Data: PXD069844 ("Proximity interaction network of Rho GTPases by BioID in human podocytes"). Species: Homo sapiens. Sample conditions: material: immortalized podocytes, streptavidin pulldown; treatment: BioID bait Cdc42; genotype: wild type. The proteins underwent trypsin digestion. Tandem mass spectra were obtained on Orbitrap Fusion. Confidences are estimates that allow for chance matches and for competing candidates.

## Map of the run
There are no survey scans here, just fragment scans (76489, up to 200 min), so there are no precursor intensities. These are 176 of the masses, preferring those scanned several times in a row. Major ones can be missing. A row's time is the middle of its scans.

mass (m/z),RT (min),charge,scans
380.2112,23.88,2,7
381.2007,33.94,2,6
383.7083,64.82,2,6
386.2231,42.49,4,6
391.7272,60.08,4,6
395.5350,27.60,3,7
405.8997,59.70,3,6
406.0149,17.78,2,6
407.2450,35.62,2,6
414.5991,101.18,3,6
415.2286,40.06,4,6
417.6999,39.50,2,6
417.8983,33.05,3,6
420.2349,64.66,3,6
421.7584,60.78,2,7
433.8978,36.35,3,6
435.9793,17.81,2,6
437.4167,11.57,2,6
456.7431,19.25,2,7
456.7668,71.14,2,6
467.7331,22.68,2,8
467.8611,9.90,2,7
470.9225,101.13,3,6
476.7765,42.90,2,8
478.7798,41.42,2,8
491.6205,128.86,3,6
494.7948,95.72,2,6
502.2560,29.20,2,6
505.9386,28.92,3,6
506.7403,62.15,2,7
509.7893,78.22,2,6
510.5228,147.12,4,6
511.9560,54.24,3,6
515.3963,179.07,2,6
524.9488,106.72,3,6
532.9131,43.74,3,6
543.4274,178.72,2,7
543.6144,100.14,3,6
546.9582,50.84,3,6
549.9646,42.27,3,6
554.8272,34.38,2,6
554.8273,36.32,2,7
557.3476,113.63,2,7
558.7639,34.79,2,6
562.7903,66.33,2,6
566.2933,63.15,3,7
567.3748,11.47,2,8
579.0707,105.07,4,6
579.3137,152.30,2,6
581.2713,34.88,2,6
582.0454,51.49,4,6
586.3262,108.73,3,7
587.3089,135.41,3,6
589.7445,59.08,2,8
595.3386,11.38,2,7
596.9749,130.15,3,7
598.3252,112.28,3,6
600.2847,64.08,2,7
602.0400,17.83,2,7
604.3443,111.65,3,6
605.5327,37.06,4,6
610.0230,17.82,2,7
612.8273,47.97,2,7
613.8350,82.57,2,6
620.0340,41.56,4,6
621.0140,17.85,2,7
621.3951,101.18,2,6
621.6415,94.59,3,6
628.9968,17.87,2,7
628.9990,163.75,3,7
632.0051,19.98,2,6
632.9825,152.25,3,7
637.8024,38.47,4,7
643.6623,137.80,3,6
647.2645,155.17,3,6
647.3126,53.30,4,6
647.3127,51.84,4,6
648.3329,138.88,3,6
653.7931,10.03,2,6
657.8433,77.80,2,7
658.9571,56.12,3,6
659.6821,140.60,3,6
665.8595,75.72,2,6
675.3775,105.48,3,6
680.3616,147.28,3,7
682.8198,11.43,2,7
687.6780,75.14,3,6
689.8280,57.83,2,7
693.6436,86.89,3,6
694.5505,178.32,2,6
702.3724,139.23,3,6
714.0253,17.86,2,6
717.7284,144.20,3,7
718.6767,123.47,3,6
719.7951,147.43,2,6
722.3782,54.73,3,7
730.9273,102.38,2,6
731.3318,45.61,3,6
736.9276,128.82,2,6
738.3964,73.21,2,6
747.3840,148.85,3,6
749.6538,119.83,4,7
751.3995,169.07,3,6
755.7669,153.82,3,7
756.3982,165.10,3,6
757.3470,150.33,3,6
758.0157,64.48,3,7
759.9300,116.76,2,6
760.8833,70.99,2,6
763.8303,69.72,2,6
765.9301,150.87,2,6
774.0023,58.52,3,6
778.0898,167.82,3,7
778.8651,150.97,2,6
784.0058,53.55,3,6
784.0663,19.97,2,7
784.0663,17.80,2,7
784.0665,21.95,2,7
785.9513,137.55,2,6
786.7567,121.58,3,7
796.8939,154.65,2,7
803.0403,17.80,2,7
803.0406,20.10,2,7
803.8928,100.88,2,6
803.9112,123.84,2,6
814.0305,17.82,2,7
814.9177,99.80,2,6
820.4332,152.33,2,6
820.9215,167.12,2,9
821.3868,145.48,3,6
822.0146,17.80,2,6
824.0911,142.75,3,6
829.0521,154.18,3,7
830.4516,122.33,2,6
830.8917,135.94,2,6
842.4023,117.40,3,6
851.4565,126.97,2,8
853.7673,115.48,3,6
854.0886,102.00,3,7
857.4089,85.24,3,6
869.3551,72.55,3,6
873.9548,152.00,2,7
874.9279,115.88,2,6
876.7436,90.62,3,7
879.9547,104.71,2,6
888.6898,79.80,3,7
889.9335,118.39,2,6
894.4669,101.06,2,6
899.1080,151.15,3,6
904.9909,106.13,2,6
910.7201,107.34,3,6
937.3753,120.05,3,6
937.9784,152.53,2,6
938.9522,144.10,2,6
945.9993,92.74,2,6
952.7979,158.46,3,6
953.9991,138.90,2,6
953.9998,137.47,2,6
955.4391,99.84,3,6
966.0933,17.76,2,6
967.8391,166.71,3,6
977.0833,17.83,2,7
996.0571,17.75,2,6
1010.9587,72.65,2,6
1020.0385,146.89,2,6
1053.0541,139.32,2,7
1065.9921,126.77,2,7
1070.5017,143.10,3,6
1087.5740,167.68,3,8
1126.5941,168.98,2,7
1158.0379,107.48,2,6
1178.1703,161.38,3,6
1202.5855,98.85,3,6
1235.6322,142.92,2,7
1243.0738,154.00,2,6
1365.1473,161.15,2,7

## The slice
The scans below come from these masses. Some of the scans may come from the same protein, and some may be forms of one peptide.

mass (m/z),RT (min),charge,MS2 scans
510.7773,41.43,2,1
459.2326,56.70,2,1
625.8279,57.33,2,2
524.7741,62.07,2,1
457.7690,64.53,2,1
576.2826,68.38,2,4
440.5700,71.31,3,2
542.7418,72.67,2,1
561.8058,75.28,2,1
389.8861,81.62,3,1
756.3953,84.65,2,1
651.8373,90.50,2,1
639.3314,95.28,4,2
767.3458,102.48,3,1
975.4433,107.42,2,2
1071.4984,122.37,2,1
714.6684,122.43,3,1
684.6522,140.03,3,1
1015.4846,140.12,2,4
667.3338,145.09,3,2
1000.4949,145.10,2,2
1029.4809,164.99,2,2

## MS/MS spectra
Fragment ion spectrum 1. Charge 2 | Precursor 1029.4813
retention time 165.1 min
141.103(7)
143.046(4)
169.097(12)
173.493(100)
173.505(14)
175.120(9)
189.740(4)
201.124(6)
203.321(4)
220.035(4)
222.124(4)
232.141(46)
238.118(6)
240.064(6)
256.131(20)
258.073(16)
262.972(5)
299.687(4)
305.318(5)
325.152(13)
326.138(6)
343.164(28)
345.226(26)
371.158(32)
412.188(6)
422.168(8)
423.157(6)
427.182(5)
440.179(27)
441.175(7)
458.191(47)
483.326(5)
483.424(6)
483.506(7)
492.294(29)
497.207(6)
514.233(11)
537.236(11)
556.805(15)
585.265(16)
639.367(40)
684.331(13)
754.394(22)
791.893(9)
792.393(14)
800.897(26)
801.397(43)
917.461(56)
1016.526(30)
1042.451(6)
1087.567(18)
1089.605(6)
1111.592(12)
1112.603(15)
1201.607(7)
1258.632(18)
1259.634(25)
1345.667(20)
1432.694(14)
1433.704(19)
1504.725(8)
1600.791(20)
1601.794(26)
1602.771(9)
Assignments: 141.103 int PA-CO; 143.046 b1; 169.097 int PA; 175.120 y1; 201.124 int LS; 232.141 y2; 238.118 int SPA-H2O; 240.064 b2-H2O; 256.131 int SPA; 258.073 b2; 343.164 a3; 345.226 y3; 371.158 b3; 440.179 b4-H2O; 458.191 b4; 492.294 y4; 537.236 b5-H2O; 639.367 y5; 754.394 y6; 791.893 y15-H2O++; 792.393 y15-H2O++ isotope; 800.897 y15++; 801.397 y15++ isotope; 917.461 y7; 1016.526 y8; 1042.451 b11; 1087.567 y9; 1201.607 y10; 1258.632 y11; 1259.634 y11 isotope; 1345.667 y12; 1432.694 y13; 1433.704 y13 isotope; 1600.791 y15; 1601.794 y15 isotope
Best match: [+27.9949]-NDLSPASSGNAVYDFFIGR 85%

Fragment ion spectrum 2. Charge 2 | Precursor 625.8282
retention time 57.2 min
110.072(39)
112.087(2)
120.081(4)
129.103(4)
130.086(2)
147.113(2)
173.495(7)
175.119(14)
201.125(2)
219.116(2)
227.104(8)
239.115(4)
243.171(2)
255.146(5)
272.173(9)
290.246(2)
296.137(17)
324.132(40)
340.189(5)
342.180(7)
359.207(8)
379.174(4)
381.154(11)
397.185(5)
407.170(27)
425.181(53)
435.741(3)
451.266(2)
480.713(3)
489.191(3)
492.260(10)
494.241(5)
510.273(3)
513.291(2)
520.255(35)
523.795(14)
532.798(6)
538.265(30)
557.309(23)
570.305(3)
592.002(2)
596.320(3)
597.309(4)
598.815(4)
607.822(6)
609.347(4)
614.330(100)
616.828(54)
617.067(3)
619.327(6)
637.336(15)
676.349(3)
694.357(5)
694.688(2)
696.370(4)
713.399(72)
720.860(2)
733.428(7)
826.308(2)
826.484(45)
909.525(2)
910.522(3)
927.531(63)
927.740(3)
Assignments: 110.072 Imm-H; 112.087 Imm-R-NH3; 175.119 y1; 239.115 int HT; 296.137 a3; 324.132 b3; 342.180 y3-NH3; 359.207 y3; 397.185 a4; 407.170 b4-H2O; 425.181 b4; 451.266 int HTLV; 510.273 a5; 520.255 b5-H2O; 523.795 y10-H2O++; 532.798 y10++; 538.265 b5; 557.309 y5; 596.320 y6-H2O; 597.309 y6-NH3; 614.330 y6; 616.828 p-H2O++; 619.327 b6-H2O; 637.336 b6; 676.349 b7-H2O; 694.357 b7; 696.370 y7-NH3; 713.399 y7; 826.484 y8; 909.525 y9-H2O; 927.531 y9
Best match: [+27.9949]-SAHTLVGPTPSR 85%

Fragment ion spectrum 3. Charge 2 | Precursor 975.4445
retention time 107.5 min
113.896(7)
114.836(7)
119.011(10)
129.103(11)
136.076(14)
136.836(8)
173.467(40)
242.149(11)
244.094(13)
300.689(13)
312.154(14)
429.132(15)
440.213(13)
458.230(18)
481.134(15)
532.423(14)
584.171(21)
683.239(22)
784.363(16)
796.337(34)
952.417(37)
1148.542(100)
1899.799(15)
Assignments: 129.103 y1-H2O; 242.149 int LQ; 244.094 int QD; 312.154 b3-H2O; 440.213 b4-H2O; 458.230 b4; 584.171 y4; 683.239 y5; 784.363 b7-H2O; 796.337 y6; 952.417 y8; 1148.542 y10
Best match: ESLQDTQPVGVLVDC[+58.0055]C[+58.0055]K 90%

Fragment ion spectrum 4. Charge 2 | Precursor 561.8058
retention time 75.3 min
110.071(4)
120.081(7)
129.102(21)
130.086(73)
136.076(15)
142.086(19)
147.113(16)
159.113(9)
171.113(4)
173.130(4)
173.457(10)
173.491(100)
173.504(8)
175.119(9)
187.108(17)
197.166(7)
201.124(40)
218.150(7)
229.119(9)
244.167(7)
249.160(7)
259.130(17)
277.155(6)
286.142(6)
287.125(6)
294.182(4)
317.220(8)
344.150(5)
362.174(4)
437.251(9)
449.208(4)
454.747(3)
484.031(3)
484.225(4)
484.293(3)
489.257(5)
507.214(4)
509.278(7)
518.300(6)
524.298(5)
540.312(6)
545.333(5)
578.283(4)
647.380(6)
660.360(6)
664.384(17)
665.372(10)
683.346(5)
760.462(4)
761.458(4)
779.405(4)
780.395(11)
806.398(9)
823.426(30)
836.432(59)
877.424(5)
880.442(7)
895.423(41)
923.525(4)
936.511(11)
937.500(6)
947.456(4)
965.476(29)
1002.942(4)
Assignments: 129.102 y1-H2O; 130.086 y1-NH3; 136.076 Imm-Y; 147.113 y1; 159.113 a1; 201.124 y2-NH3; 218.150 y2; 286.142 int DVA; 317.220 y3; 344.150 int DID; 507.214 int YDID; 545.333 y5; 578.283 b4; 660.360 y6; 806.398 b6; 823.426 y7; 936.511 y8
Best match: K[+58.0055]LYDIDVAK 75%

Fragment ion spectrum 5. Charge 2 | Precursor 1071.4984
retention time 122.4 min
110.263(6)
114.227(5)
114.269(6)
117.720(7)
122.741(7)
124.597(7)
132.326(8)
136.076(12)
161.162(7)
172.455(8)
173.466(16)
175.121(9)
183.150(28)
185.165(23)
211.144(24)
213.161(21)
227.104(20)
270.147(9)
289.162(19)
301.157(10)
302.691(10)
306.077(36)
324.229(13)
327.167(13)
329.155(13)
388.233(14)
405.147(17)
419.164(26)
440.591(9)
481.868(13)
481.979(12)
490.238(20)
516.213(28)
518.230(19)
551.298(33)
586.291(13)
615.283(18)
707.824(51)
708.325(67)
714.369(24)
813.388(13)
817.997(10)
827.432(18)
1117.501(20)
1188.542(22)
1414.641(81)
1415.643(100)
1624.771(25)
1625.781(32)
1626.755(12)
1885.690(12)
Assignments: 136.076 Imm-Y; 175.121 y1; 185.165 a2; 213.161 b2; 289.162 y2; 306.077 int SGC[+58.0055]; 388.233 y3; 405.147 int VSGC[+58.0055]; 490.238 a5; 518.230 b5; 551.298 y4; 615.283 b6; 707.824 y11++; 708.325 y11++ isotope; 714.369 y5; 827.432 y6; 1117.501 y8; 1188.542 y9; 1414.641 y11; 1415.643 y11 isotope; 1624.771 y13; 1625.781 y13 isotope
Best match: IVSGC[+58.0055]PLPEAC[+58.0055]ELYYVNR 99%

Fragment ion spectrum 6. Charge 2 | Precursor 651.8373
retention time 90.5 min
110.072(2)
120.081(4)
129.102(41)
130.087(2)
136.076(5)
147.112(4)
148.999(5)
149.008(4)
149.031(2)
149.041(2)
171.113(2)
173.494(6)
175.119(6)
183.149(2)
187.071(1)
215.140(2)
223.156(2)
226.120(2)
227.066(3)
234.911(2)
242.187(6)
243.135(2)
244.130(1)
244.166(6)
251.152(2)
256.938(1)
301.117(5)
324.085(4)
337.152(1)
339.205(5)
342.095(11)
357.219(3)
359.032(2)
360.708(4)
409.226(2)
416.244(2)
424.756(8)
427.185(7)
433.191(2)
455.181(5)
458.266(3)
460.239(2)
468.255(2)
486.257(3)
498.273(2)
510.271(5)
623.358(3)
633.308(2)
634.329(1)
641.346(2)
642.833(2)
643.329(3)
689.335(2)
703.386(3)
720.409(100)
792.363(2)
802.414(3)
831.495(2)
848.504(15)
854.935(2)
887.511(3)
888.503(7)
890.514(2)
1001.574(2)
Assignments: 120.081 Imm-F; 175.119 y1; 215.140 int LT; 227.066 b2; 242.187 int IK; 324.085 b3-H2O; 342.095 b3; 357.219 int DIK; 360.708 y6++; 409.226 y3; 416.244 y7-NH3++; 424.756 y7++; 427.185 a4; 455.181 b4; 510.271 y4; 623.358 y5; 642.833 p-H2O++; 643.329 p-NH3++; 703.386 y6-NH3; 720.409 y6; 848.504 y7
Best match: EN[-17.0265]DIKPLTSFR 75%

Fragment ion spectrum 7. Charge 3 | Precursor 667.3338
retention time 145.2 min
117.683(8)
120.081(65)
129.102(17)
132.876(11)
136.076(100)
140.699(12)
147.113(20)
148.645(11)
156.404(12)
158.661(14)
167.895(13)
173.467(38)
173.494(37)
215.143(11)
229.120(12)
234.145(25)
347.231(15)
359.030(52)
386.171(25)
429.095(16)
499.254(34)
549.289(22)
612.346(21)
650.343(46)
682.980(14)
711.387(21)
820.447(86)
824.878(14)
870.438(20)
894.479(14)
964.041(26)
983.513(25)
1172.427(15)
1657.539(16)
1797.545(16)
Assignments: 120.081 Imm-F; 129.102 y1-H2O; 136.076 Imm-Y; 147.113 y1; 229.120 b2; 234.145 y2; 347.231 y3; 386.171 int DAQA; 499.254 b5; 549.289 y5; 612.346 b6; 650.343 y6; 820.447 y8; 870.438 b8; 983.513 y9
Best match: IDAQAIEEFYGLTSDISK 99%

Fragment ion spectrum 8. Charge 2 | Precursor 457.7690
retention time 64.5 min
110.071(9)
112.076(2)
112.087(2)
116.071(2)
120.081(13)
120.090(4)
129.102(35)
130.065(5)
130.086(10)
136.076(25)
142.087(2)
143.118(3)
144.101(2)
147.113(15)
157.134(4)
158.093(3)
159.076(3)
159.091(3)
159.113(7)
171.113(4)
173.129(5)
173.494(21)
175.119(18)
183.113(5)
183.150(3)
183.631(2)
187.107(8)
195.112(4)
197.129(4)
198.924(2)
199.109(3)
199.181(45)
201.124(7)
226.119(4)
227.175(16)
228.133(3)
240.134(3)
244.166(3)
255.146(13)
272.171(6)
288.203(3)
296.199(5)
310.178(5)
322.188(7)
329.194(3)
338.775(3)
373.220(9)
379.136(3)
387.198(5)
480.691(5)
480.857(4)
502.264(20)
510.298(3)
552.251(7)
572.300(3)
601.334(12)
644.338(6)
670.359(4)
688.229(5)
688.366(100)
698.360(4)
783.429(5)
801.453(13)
Assignments: 112.087 Imm-R-NH3; 158.093 y1-NH3; 159.113 int SV-CO; 171.113 int TP-CO; 173.129 int LS-CO; 175.119 y1; 183.113 int LS-H2O; 187.107 int SV; 199.109 int TP; 199.181 a2; 201.124 int LS; 227.175 b2; 255.146 y2-NH3; 272.171 y2; 296.199 b3-H2O; 373.220 y3; 502.264 y4; 601.334 y5; 670.359 y6-H2O; 688.366 y6; 783.429 y7-H2O; 801.453 y7
Best match: LLSVETPR 99%

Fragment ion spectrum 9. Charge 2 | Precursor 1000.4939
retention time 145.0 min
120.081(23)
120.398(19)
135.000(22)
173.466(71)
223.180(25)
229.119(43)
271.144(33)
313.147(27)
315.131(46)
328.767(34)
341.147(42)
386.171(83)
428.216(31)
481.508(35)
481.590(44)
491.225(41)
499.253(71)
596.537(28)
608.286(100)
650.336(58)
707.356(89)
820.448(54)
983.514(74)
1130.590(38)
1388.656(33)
Same neutral mass as scan 7, at another charge and at about the same time. Shared peaks include scan 7's b2, b5, y6, y8 and y9.
Assignments: 120.081 Imm-F; 229.119 b2; 271.144 int AQA; 315.131 int DAQ; 386.171 int DAQA; 428.216 b4; 499.253 b5; 650.336 y6; 820.448 y8; 983.514 y9; 1130.590 y10; 1388.656 y12
Best match: IDAQAIEEFYGLTSDISK 90%

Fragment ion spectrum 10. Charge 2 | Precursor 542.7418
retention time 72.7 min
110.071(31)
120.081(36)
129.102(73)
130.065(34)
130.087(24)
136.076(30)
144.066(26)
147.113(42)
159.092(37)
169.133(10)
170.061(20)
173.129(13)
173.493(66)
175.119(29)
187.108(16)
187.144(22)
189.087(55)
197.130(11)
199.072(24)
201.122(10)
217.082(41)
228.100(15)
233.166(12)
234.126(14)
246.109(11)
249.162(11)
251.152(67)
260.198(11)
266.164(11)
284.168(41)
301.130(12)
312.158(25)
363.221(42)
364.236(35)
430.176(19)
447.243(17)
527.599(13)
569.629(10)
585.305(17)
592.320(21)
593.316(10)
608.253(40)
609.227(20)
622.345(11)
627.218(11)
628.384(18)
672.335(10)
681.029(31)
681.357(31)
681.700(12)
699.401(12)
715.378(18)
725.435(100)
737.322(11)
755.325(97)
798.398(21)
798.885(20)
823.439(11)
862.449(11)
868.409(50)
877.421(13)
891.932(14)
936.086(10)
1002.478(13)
Assignments: 110.071 Imm-H; 120.081 Imm-F; 129.102 y1-H2O; 130.087 y1-NH3; 136.076 Imm-Y; 147.113 y1; 189.087 a2; 199.072 b2-H2O; 217.082 b2; 266.164 y2-H2O; 284.168 y2; 312.158 b3-H2O; 447.243 y3; 608.253 y4; 755.325 y5; 868.409 y6
Best match: DTLFC[+58.0055]YHK 99%

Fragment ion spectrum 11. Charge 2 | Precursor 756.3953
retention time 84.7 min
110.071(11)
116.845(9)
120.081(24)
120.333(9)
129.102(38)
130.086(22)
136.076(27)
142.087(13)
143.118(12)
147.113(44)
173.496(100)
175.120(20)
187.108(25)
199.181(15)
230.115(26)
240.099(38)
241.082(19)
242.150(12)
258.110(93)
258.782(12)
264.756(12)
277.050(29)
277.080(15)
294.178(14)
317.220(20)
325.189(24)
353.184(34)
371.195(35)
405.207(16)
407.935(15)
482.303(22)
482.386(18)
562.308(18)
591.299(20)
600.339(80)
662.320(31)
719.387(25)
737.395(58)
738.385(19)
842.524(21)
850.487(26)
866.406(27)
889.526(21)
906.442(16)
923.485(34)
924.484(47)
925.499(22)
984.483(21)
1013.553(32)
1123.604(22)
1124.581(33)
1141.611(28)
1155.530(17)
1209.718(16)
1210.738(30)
Assignments: 110.071 Imm-H; 129.102 y1-H2O; 130.086 y1-NH3; 136.076 Imm-Y; 147.113 y1; 230.115 a2; 240.099 b2-H2O; 241.082 b2-NH3; 242.150 int IQ; 258.110 b2; 317.220 y3; 353.184 b3-H2O; 371.195 b3; 562.308 y10-H2O++; 600.339 y6; 662.320 b5; 719.387 y7-H2O; 737.395 y7; 850.487 y8; 1013.553 y9; 1123.604 y10-H2O; 1124.581 y10-NH3; 1141.611 y10
Best match: [+27.9949]-QTIQYIHPADAVK 90%

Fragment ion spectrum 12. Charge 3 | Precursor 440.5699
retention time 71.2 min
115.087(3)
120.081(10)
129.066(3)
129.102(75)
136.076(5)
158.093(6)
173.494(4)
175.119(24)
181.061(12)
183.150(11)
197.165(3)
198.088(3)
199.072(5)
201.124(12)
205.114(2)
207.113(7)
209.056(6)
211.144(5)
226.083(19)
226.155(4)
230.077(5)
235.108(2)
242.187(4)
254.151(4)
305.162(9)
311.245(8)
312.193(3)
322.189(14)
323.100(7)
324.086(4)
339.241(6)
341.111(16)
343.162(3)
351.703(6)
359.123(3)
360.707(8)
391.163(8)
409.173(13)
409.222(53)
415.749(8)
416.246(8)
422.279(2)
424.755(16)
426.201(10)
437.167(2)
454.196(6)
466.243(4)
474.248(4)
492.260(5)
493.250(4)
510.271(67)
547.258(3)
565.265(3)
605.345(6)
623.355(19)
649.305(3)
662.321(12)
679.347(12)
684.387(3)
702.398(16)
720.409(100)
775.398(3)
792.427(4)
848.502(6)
Assignments: 120.081 Imm-F; 158.093 y1-NH3; 175.119 y1; 183.150 int PL-CO; 205.114 y3++; 207.113 int SF-CO; 211.144 int PL; 226.083 b2-H2O; 226.155 int KP; 230.077 int ND; 235.108 int SF; 242.187 int IK; 305.162 y2-NH3; 312.193 int PLT; 322.189 y2; 339.241 int IKP; 341.111 b3-H2O; 343.162 int NDI; 351.703 y6-H2O++; 359.123 b3; 360.707 y6++; 409.222 y3; 415.749 y7-H2O++; 416.246 y7-NH3++; 424.755 y7++; 454.196 b4-H2O; 492.260 y4-H2O; 510.271 y4; 605.345 y5-H2O; 623.355 y5; 679.347 b6-H2O; 702.398 y6-H2O; 720.409 y6; 792.427 b7-H2O; 848.502 y7
Best match: ENDIKPLTSFR 99%

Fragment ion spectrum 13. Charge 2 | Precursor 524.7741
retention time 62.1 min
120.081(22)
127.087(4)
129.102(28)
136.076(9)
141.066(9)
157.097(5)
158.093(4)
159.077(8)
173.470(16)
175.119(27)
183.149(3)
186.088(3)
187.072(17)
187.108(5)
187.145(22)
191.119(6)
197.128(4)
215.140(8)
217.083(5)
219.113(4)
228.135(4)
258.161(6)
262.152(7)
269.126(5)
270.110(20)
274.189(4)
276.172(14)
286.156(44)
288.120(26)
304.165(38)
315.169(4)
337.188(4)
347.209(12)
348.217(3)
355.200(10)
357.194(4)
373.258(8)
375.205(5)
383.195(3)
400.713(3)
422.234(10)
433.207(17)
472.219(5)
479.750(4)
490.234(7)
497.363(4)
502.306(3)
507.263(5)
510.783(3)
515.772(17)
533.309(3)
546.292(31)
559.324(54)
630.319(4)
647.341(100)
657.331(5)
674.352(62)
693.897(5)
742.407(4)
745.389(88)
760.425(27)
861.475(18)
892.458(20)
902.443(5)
Assignments: 120.081 Imm-F; 129.102 a1; 157.097 b1; 158.093 y1-NH3; 159.077 int AD-CO; 175.119 y1; 187.072 int AD; 191.119 int FA-CO; 219.113 int FA; 274.189 y2; 276.172 a2; 286.156 b2-H2O; 304.165 b2; 347.209 a3; 357.194 b3-H2O; 373.258 y3; 375.205 b3; 472.219 b4-H2O; 490.234 b4; 502.306 y4; 515.772 p-H2O++; 559.324 y5; 657.331 y6-NH3; 674.352 y6; 745.389 y7; 892.458 y8
Best match: [+27.9949]-KFADGEVVR 60%; else K[+27.9949]FADGEVVR 30%
Same sequence; the site is what is uncertain.

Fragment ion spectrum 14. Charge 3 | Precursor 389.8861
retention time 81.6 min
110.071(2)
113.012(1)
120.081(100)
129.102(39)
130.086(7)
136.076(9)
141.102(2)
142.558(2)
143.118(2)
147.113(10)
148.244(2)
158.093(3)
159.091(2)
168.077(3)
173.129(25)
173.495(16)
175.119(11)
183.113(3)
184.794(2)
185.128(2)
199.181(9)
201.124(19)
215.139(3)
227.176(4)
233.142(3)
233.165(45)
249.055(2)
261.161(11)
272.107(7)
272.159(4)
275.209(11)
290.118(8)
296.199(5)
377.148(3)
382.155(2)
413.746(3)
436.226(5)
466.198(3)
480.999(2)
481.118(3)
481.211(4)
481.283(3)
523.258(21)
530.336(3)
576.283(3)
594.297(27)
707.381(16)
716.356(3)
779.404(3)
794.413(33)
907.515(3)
Assignments: 120.081 Imm-F; 129.102 y1-H2O; 130.086 y1-NH3; 147.113 y1; 173.129 int LS-CO; 183.113 int LS-H2O; 185.128 int LA; 199.181 int IL-CO; 201.124 int LS; 227.176 int IL; 233.165 a2; 249.055 int SC[+58.0055]; 261.161 b2; 275.209 y2; 290.118 int C[+58.0055]K; 436.226 y3; 523.258 y4; 576.283 y5-H2O; 594.297 y5; 707.381 y6; 794.413 y7
Best match: FILSLASC[+58.0055]KK 99%

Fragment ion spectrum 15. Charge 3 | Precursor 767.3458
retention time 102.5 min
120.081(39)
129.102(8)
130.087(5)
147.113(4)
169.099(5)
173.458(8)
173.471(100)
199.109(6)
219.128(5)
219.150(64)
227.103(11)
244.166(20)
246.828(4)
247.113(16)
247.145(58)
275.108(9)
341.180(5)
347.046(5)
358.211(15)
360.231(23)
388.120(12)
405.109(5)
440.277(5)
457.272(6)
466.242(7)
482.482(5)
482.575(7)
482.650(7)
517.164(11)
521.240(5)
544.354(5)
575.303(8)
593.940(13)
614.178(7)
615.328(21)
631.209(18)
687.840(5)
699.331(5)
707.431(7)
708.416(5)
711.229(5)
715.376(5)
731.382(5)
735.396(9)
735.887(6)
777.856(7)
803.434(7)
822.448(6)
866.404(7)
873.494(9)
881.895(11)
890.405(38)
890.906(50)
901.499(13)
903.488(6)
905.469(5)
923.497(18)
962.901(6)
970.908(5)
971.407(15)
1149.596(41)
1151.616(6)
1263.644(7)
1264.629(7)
Assignments: 120.081 Imm-F; 129.102 y1-H2O; 130.087 y1-NH3; 147.113 y1; 199.109 int PE-CO; 219.150 a2; 227.103 int PE; 244.166 y2; 247.113 int LC[+58.0055]-CO; 247.145 b2; 275.108 int LC[+58.0055]; 341.180 y3-NH3; 358.211 y3; 360.231 b3; 388.120 int C[+58.0055]PE; 405.109 int C[+58.0055]EN; 457.272 y4; 517.164 int PEC[+58.0055]E; 521.240 b4; 575.303 y10++; 631.209 int PEC[+58.0055]EN; 687.840 y12-H2O++; 707.431 y6; 822.448 y7; 881.895 y15-NH3++; 890.405 y15++; 890.906 y15++ isotope; 923.497 y8; 962.901 b16-H2O++; 970.908 y16++; 1149.596 y10; 1263.644 y11
Best match: FVLC[+58.0055]PEC[+58.0055]ENPETDLHVNPK 99%
Another precursor seems to contribute: QRPYSVAVPAFSQGLDDYGAR, 3+, precursor 766.38. Ions: 466.242 y4; 731.382 b6; 866.404 y8; 901.499 b8

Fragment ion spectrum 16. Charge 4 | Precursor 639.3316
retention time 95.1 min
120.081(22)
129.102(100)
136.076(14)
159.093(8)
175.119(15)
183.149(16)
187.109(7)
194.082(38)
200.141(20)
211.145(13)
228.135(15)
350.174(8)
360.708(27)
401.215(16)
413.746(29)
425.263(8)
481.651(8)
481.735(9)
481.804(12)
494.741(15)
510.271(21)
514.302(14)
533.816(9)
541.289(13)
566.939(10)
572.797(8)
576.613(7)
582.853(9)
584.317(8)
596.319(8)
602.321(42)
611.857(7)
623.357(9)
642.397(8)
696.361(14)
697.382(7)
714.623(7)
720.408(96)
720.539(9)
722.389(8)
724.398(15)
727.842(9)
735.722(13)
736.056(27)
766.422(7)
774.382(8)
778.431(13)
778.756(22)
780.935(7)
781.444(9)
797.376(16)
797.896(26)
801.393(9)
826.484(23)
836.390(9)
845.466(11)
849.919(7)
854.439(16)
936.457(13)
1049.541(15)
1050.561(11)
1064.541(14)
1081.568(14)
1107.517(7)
Against scan 12, the neutral mass is about 1234.61 Da heavier. Recurring here: that scan's y1, y4, y5, y6 and y6++.
Assignments: 120.081 Imm-F; 136.076 Imm-Y; 175.119 y1; 350.174 b2; 360.708 y6++; 510.271 y4; 623.357 y5; 697.382 y18+++; 720.408 y6; 724.398 y12++; 735.722 y19+++; 736.056 y19+++ isotope; 780.935 y13++; 797.376 b13++; 845.466 y14++; 1064.541 b18-H2O++; 1107.517 b9
Best match: YK[+58.0055]DGTELELKENDIKPLTSFR 70%

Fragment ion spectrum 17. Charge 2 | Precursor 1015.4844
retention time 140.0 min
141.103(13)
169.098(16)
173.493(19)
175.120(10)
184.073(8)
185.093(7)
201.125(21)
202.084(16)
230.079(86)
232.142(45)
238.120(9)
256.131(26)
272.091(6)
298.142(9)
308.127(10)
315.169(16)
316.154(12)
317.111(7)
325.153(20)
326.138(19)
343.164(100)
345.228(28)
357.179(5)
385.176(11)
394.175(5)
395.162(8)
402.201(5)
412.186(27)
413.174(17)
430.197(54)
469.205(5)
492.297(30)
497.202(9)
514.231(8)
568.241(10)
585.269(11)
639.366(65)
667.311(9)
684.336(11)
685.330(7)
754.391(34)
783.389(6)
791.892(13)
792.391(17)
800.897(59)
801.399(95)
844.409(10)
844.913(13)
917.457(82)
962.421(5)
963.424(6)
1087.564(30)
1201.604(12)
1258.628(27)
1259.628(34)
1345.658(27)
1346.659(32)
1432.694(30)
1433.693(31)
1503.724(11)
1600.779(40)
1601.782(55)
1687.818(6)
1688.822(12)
Relative to scan 1, this peptide measures about 27.99 Da lighter. Shared peaks include scan 1's y7, y9, y10, y11, y12, y13, y15 and y15++. Shifted by that mass: that scan's b2 to 230.079, b3 to 343.164, b4 to 430.197.
Assignments: 141.103 int PA-CO; 169.098 int PA; 175.120 y1; 185.093 int SP; 201.125 int LS; 202.084 a2; 230.079 b2; 232.142 y2; 238.120 int SPA-H2O; 256.131 int SPA; 298.142 int DLS-H2O; 315.169 a3; 316.154 int DLS; 325.153 b3-H2O; 326.138 b3-NH3; 343.164 b3; 345.228 y3; 402.201 a4; 412.186 b4-H2O; 413.174 b4-NH3; 430.197 b4; 492.297 y4; 514.231 int PASSGN; 639.366 y5; 667.311 b7-H2O; 754.391 y6; 791.892 y15-H2O++; 792.391 y15-NH3++; 800.897 y15++; 801.399 y15++ isotope; 844.409 y16++; 844.913 y16++ isotope; 917.457 y7; 1087.564 y9; 1201.604 y10; 1258.628 y11; 1259.628 y11 isotope; 1345.658 y12; 1346.659 y12 isotope; 1432.694 y13; 1433.693 y13 isotope; 1503.724 y14; 1600.779 y15; 1601.782 y15 isotope; 1687.818 y16; 1688.822 y16 isotope
Best match: NDLSPASSGNAVYDFFIGR 99%

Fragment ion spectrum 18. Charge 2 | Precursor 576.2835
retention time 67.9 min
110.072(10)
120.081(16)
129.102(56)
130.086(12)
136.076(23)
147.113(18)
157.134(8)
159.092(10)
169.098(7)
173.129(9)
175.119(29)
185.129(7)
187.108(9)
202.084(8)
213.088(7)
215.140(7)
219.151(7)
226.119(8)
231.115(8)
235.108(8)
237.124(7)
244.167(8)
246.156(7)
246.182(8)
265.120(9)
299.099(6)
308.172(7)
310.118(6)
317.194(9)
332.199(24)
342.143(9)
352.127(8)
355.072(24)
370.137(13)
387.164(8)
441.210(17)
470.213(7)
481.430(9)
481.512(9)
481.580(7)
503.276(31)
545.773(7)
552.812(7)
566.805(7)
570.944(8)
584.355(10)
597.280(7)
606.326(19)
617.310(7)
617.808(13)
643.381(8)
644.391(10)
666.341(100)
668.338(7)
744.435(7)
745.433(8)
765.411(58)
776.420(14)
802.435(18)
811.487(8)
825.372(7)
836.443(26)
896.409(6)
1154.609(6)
Assignments: 136.076 Imm-Y; 159.092 Imm-W; 175.119 y1; 202.084 b3; 246.156 y2; 299.099 b4-NH3; 317.194 y3; 370.137 b5-NH3; 387.164 b5; 503.276 y4; 666.341 y5; 765.411 y6; 836.443 y7
Best match: GGSNAVYWAAR 99%

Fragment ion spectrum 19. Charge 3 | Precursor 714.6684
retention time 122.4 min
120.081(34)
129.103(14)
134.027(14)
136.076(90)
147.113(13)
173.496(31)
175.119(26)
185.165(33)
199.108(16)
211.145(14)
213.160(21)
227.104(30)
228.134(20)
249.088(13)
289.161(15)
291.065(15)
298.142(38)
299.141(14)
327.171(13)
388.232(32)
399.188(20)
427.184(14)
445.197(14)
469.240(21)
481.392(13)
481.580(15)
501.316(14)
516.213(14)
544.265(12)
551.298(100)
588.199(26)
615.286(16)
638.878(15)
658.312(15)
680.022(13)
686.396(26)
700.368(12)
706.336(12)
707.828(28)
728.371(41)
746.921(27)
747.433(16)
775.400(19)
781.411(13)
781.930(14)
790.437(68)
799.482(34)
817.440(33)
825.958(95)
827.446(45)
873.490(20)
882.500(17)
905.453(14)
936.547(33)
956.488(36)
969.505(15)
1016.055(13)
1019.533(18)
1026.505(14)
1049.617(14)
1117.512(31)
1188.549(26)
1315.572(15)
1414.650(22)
The same neutral mass as scan 5, in a different charge state and at about the same time. The peaks in common include scan 5's y2, y3, y4, y6, y8, y9, y11 and y11++.
Assignments: 136.076 Imm-Y; 175.119 y1; 185.165 a2; 213.160 b2; 289.161 y2; 298.142 int PEA; 388.232 y3; 551.298 y4; 588.199 int PEAC[+58.0055]E; 615.286 b6; 707.828 y11++; 728.371 b7; 827.446 y6; 956.488 y7; 1117.512 y8; 1188.549 y9; 1315.572 b12; 1414.650 y11
Best match: IVSGC[+58.0055]PLPEAC[+58.0055]ELYYVNR 99%

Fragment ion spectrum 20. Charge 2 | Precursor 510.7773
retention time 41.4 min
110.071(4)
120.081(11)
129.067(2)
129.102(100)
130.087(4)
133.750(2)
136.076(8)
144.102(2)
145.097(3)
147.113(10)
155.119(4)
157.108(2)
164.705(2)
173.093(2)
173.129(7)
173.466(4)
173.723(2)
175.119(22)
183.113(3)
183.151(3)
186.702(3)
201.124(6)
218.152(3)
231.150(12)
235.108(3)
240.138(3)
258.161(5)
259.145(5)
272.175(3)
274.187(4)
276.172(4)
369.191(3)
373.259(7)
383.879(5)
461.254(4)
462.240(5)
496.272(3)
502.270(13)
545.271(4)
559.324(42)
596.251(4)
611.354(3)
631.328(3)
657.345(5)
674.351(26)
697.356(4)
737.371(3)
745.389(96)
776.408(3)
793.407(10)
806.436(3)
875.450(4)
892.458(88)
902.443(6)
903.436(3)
Assignments: 120.081 Imm-F; 157.108 y1-H2O; 175.119 y1; 258.161 b2-H2O; 259.145 b2-NH3; 274.187 y2; 276.172 b2; 373.259 y3; 462.240 b4; 502.270 p-NH3++; 559.324 y5; 674.351 y6; 745.389 y7; 892.458 y8
Best match: KFADGEVVR 99%

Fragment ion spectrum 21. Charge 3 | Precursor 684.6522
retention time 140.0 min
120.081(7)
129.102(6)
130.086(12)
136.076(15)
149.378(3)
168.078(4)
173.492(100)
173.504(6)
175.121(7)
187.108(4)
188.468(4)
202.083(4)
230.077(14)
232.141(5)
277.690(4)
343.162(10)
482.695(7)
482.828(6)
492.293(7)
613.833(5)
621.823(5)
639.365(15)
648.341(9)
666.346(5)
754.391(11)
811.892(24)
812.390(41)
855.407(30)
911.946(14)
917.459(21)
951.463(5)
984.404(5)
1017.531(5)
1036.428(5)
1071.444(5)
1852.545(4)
Assignments: no ion series assigned
Best match: not identified

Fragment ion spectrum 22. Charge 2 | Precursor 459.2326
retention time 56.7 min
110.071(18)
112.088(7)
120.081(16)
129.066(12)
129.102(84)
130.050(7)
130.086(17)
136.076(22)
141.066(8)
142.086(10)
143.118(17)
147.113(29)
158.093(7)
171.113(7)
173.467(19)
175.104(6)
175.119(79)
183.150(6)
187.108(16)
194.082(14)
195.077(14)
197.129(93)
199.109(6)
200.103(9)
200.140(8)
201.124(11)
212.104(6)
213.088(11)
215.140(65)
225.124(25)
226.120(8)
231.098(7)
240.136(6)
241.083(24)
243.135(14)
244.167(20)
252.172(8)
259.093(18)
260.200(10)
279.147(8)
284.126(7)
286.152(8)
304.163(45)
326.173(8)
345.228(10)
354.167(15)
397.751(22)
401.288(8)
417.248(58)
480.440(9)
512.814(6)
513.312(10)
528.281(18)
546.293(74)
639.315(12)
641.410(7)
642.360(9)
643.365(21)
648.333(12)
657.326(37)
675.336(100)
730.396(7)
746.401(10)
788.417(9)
Assignments: 112.088 Imm-R-NH3; 158.093 y1-NH3; 175.119 y1; 215.140 a2; 225.124 b2-H2O; 231.098 int EE-CO; 241.083 int EE-H2O; 243.135 b2; 259.093 int EE; 286.152 y2-H2O; 304.163 y2; 354.167 b3-H2O; 417.248 y3; 528.281 y4-H2O; 546.293 y4; 657.326 y5-H2O; 675.336 y5; 788.417 y6
Best match: ELEELER 80%; else EIEELER 10%; else EIEEIER 10%
Mass alone cannot separate the I and L versions.

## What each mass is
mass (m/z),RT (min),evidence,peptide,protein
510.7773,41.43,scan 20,KFADGEVVR,LBR
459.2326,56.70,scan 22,ELEELER (I or L uncertain),AKAP17A (or a close relative)
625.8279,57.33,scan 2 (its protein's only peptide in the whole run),[+27.9949]-SAHTLVGPTPSR,TCOF1 (rests on one peptide)
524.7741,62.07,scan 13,[+27.9949]-KFADGEVVR (site uncertain),LBR
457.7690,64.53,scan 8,LLSVETPR,DAPK1
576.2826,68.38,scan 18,GGSNAVYWAAR,DAPK1
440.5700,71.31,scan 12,ENDIKPLTSFR,LBR
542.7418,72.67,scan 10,DTLFC[+58.0055]YHK,NAT10
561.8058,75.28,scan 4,K[+58.0055]LYDIDVAK (uncertain),"RPL23A, if the peptide is right"
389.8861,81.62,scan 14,FILSLASC[+58.0055]KK,NAT10
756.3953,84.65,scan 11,[+27.9949]-QTIQYIHPADAVK,NAT10
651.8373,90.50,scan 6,EN[-17.0265]DIKPLTSFR (uncertain),"LBR, if the peptide is right"
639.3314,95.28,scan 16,YK[+58.0055]DGTELELKENDIKPLTSFR (uncertain),"LBR, if the peptide is right"
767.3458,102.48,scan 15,FVLC[+58.0055]PEC[+58.0055]ENPETDLHVNPK,EIF5
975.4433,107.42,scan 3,ESLQDTQPVGVLVDC[+58.0055]C[+58.0055]K,NAT10
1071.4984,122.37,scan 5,IVSGC[+58.0055]PLPEAC[+58.0055]ELYYVNR,NAT10
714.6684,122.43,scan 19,IVSGC[+58.0055]PLPEAC[+58.0055]ELYYVNR,NAT10
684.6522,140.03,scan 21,unknown,-
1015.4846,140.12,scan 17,NDLSPASSGNAVYDFFIGR,LBR
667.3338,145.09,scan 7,IDAQAIEEFYGLTSDISK,USP12 (or a close relative)
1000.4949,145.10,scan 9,IDAQAIEEFYGLTSDISK,USP12 (or a close relative)
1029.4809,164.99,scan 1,[+27.9949]-NDLSPASSGNAVYDFFIGR,LBR

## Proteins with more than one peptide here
- Scans 1, 12, 13, 17 and 20: 3 peptides of Delta(14)-sterol reductase LBR (LBR, Q14739). These scans cover residues 5-13, 51-61 and 354-372 of its 615 residues. Scans 6 and 16 may belong here too.
- Scans 3, 5, 10, 11, 14 and 19: 5 peptides of RNA cytidine acetyltransferase (NAT10, Q9H0A0). These scans cover residues 187-196, 240-256, 366-378 and 495-520 of its 1025 residues.
- Scans 8 and 18: 2 peptides of Death-associated protein kinase 1 (DAPK1, P53355). These scans cover residues 411-421 and 1048-1055 of its 1430 residues.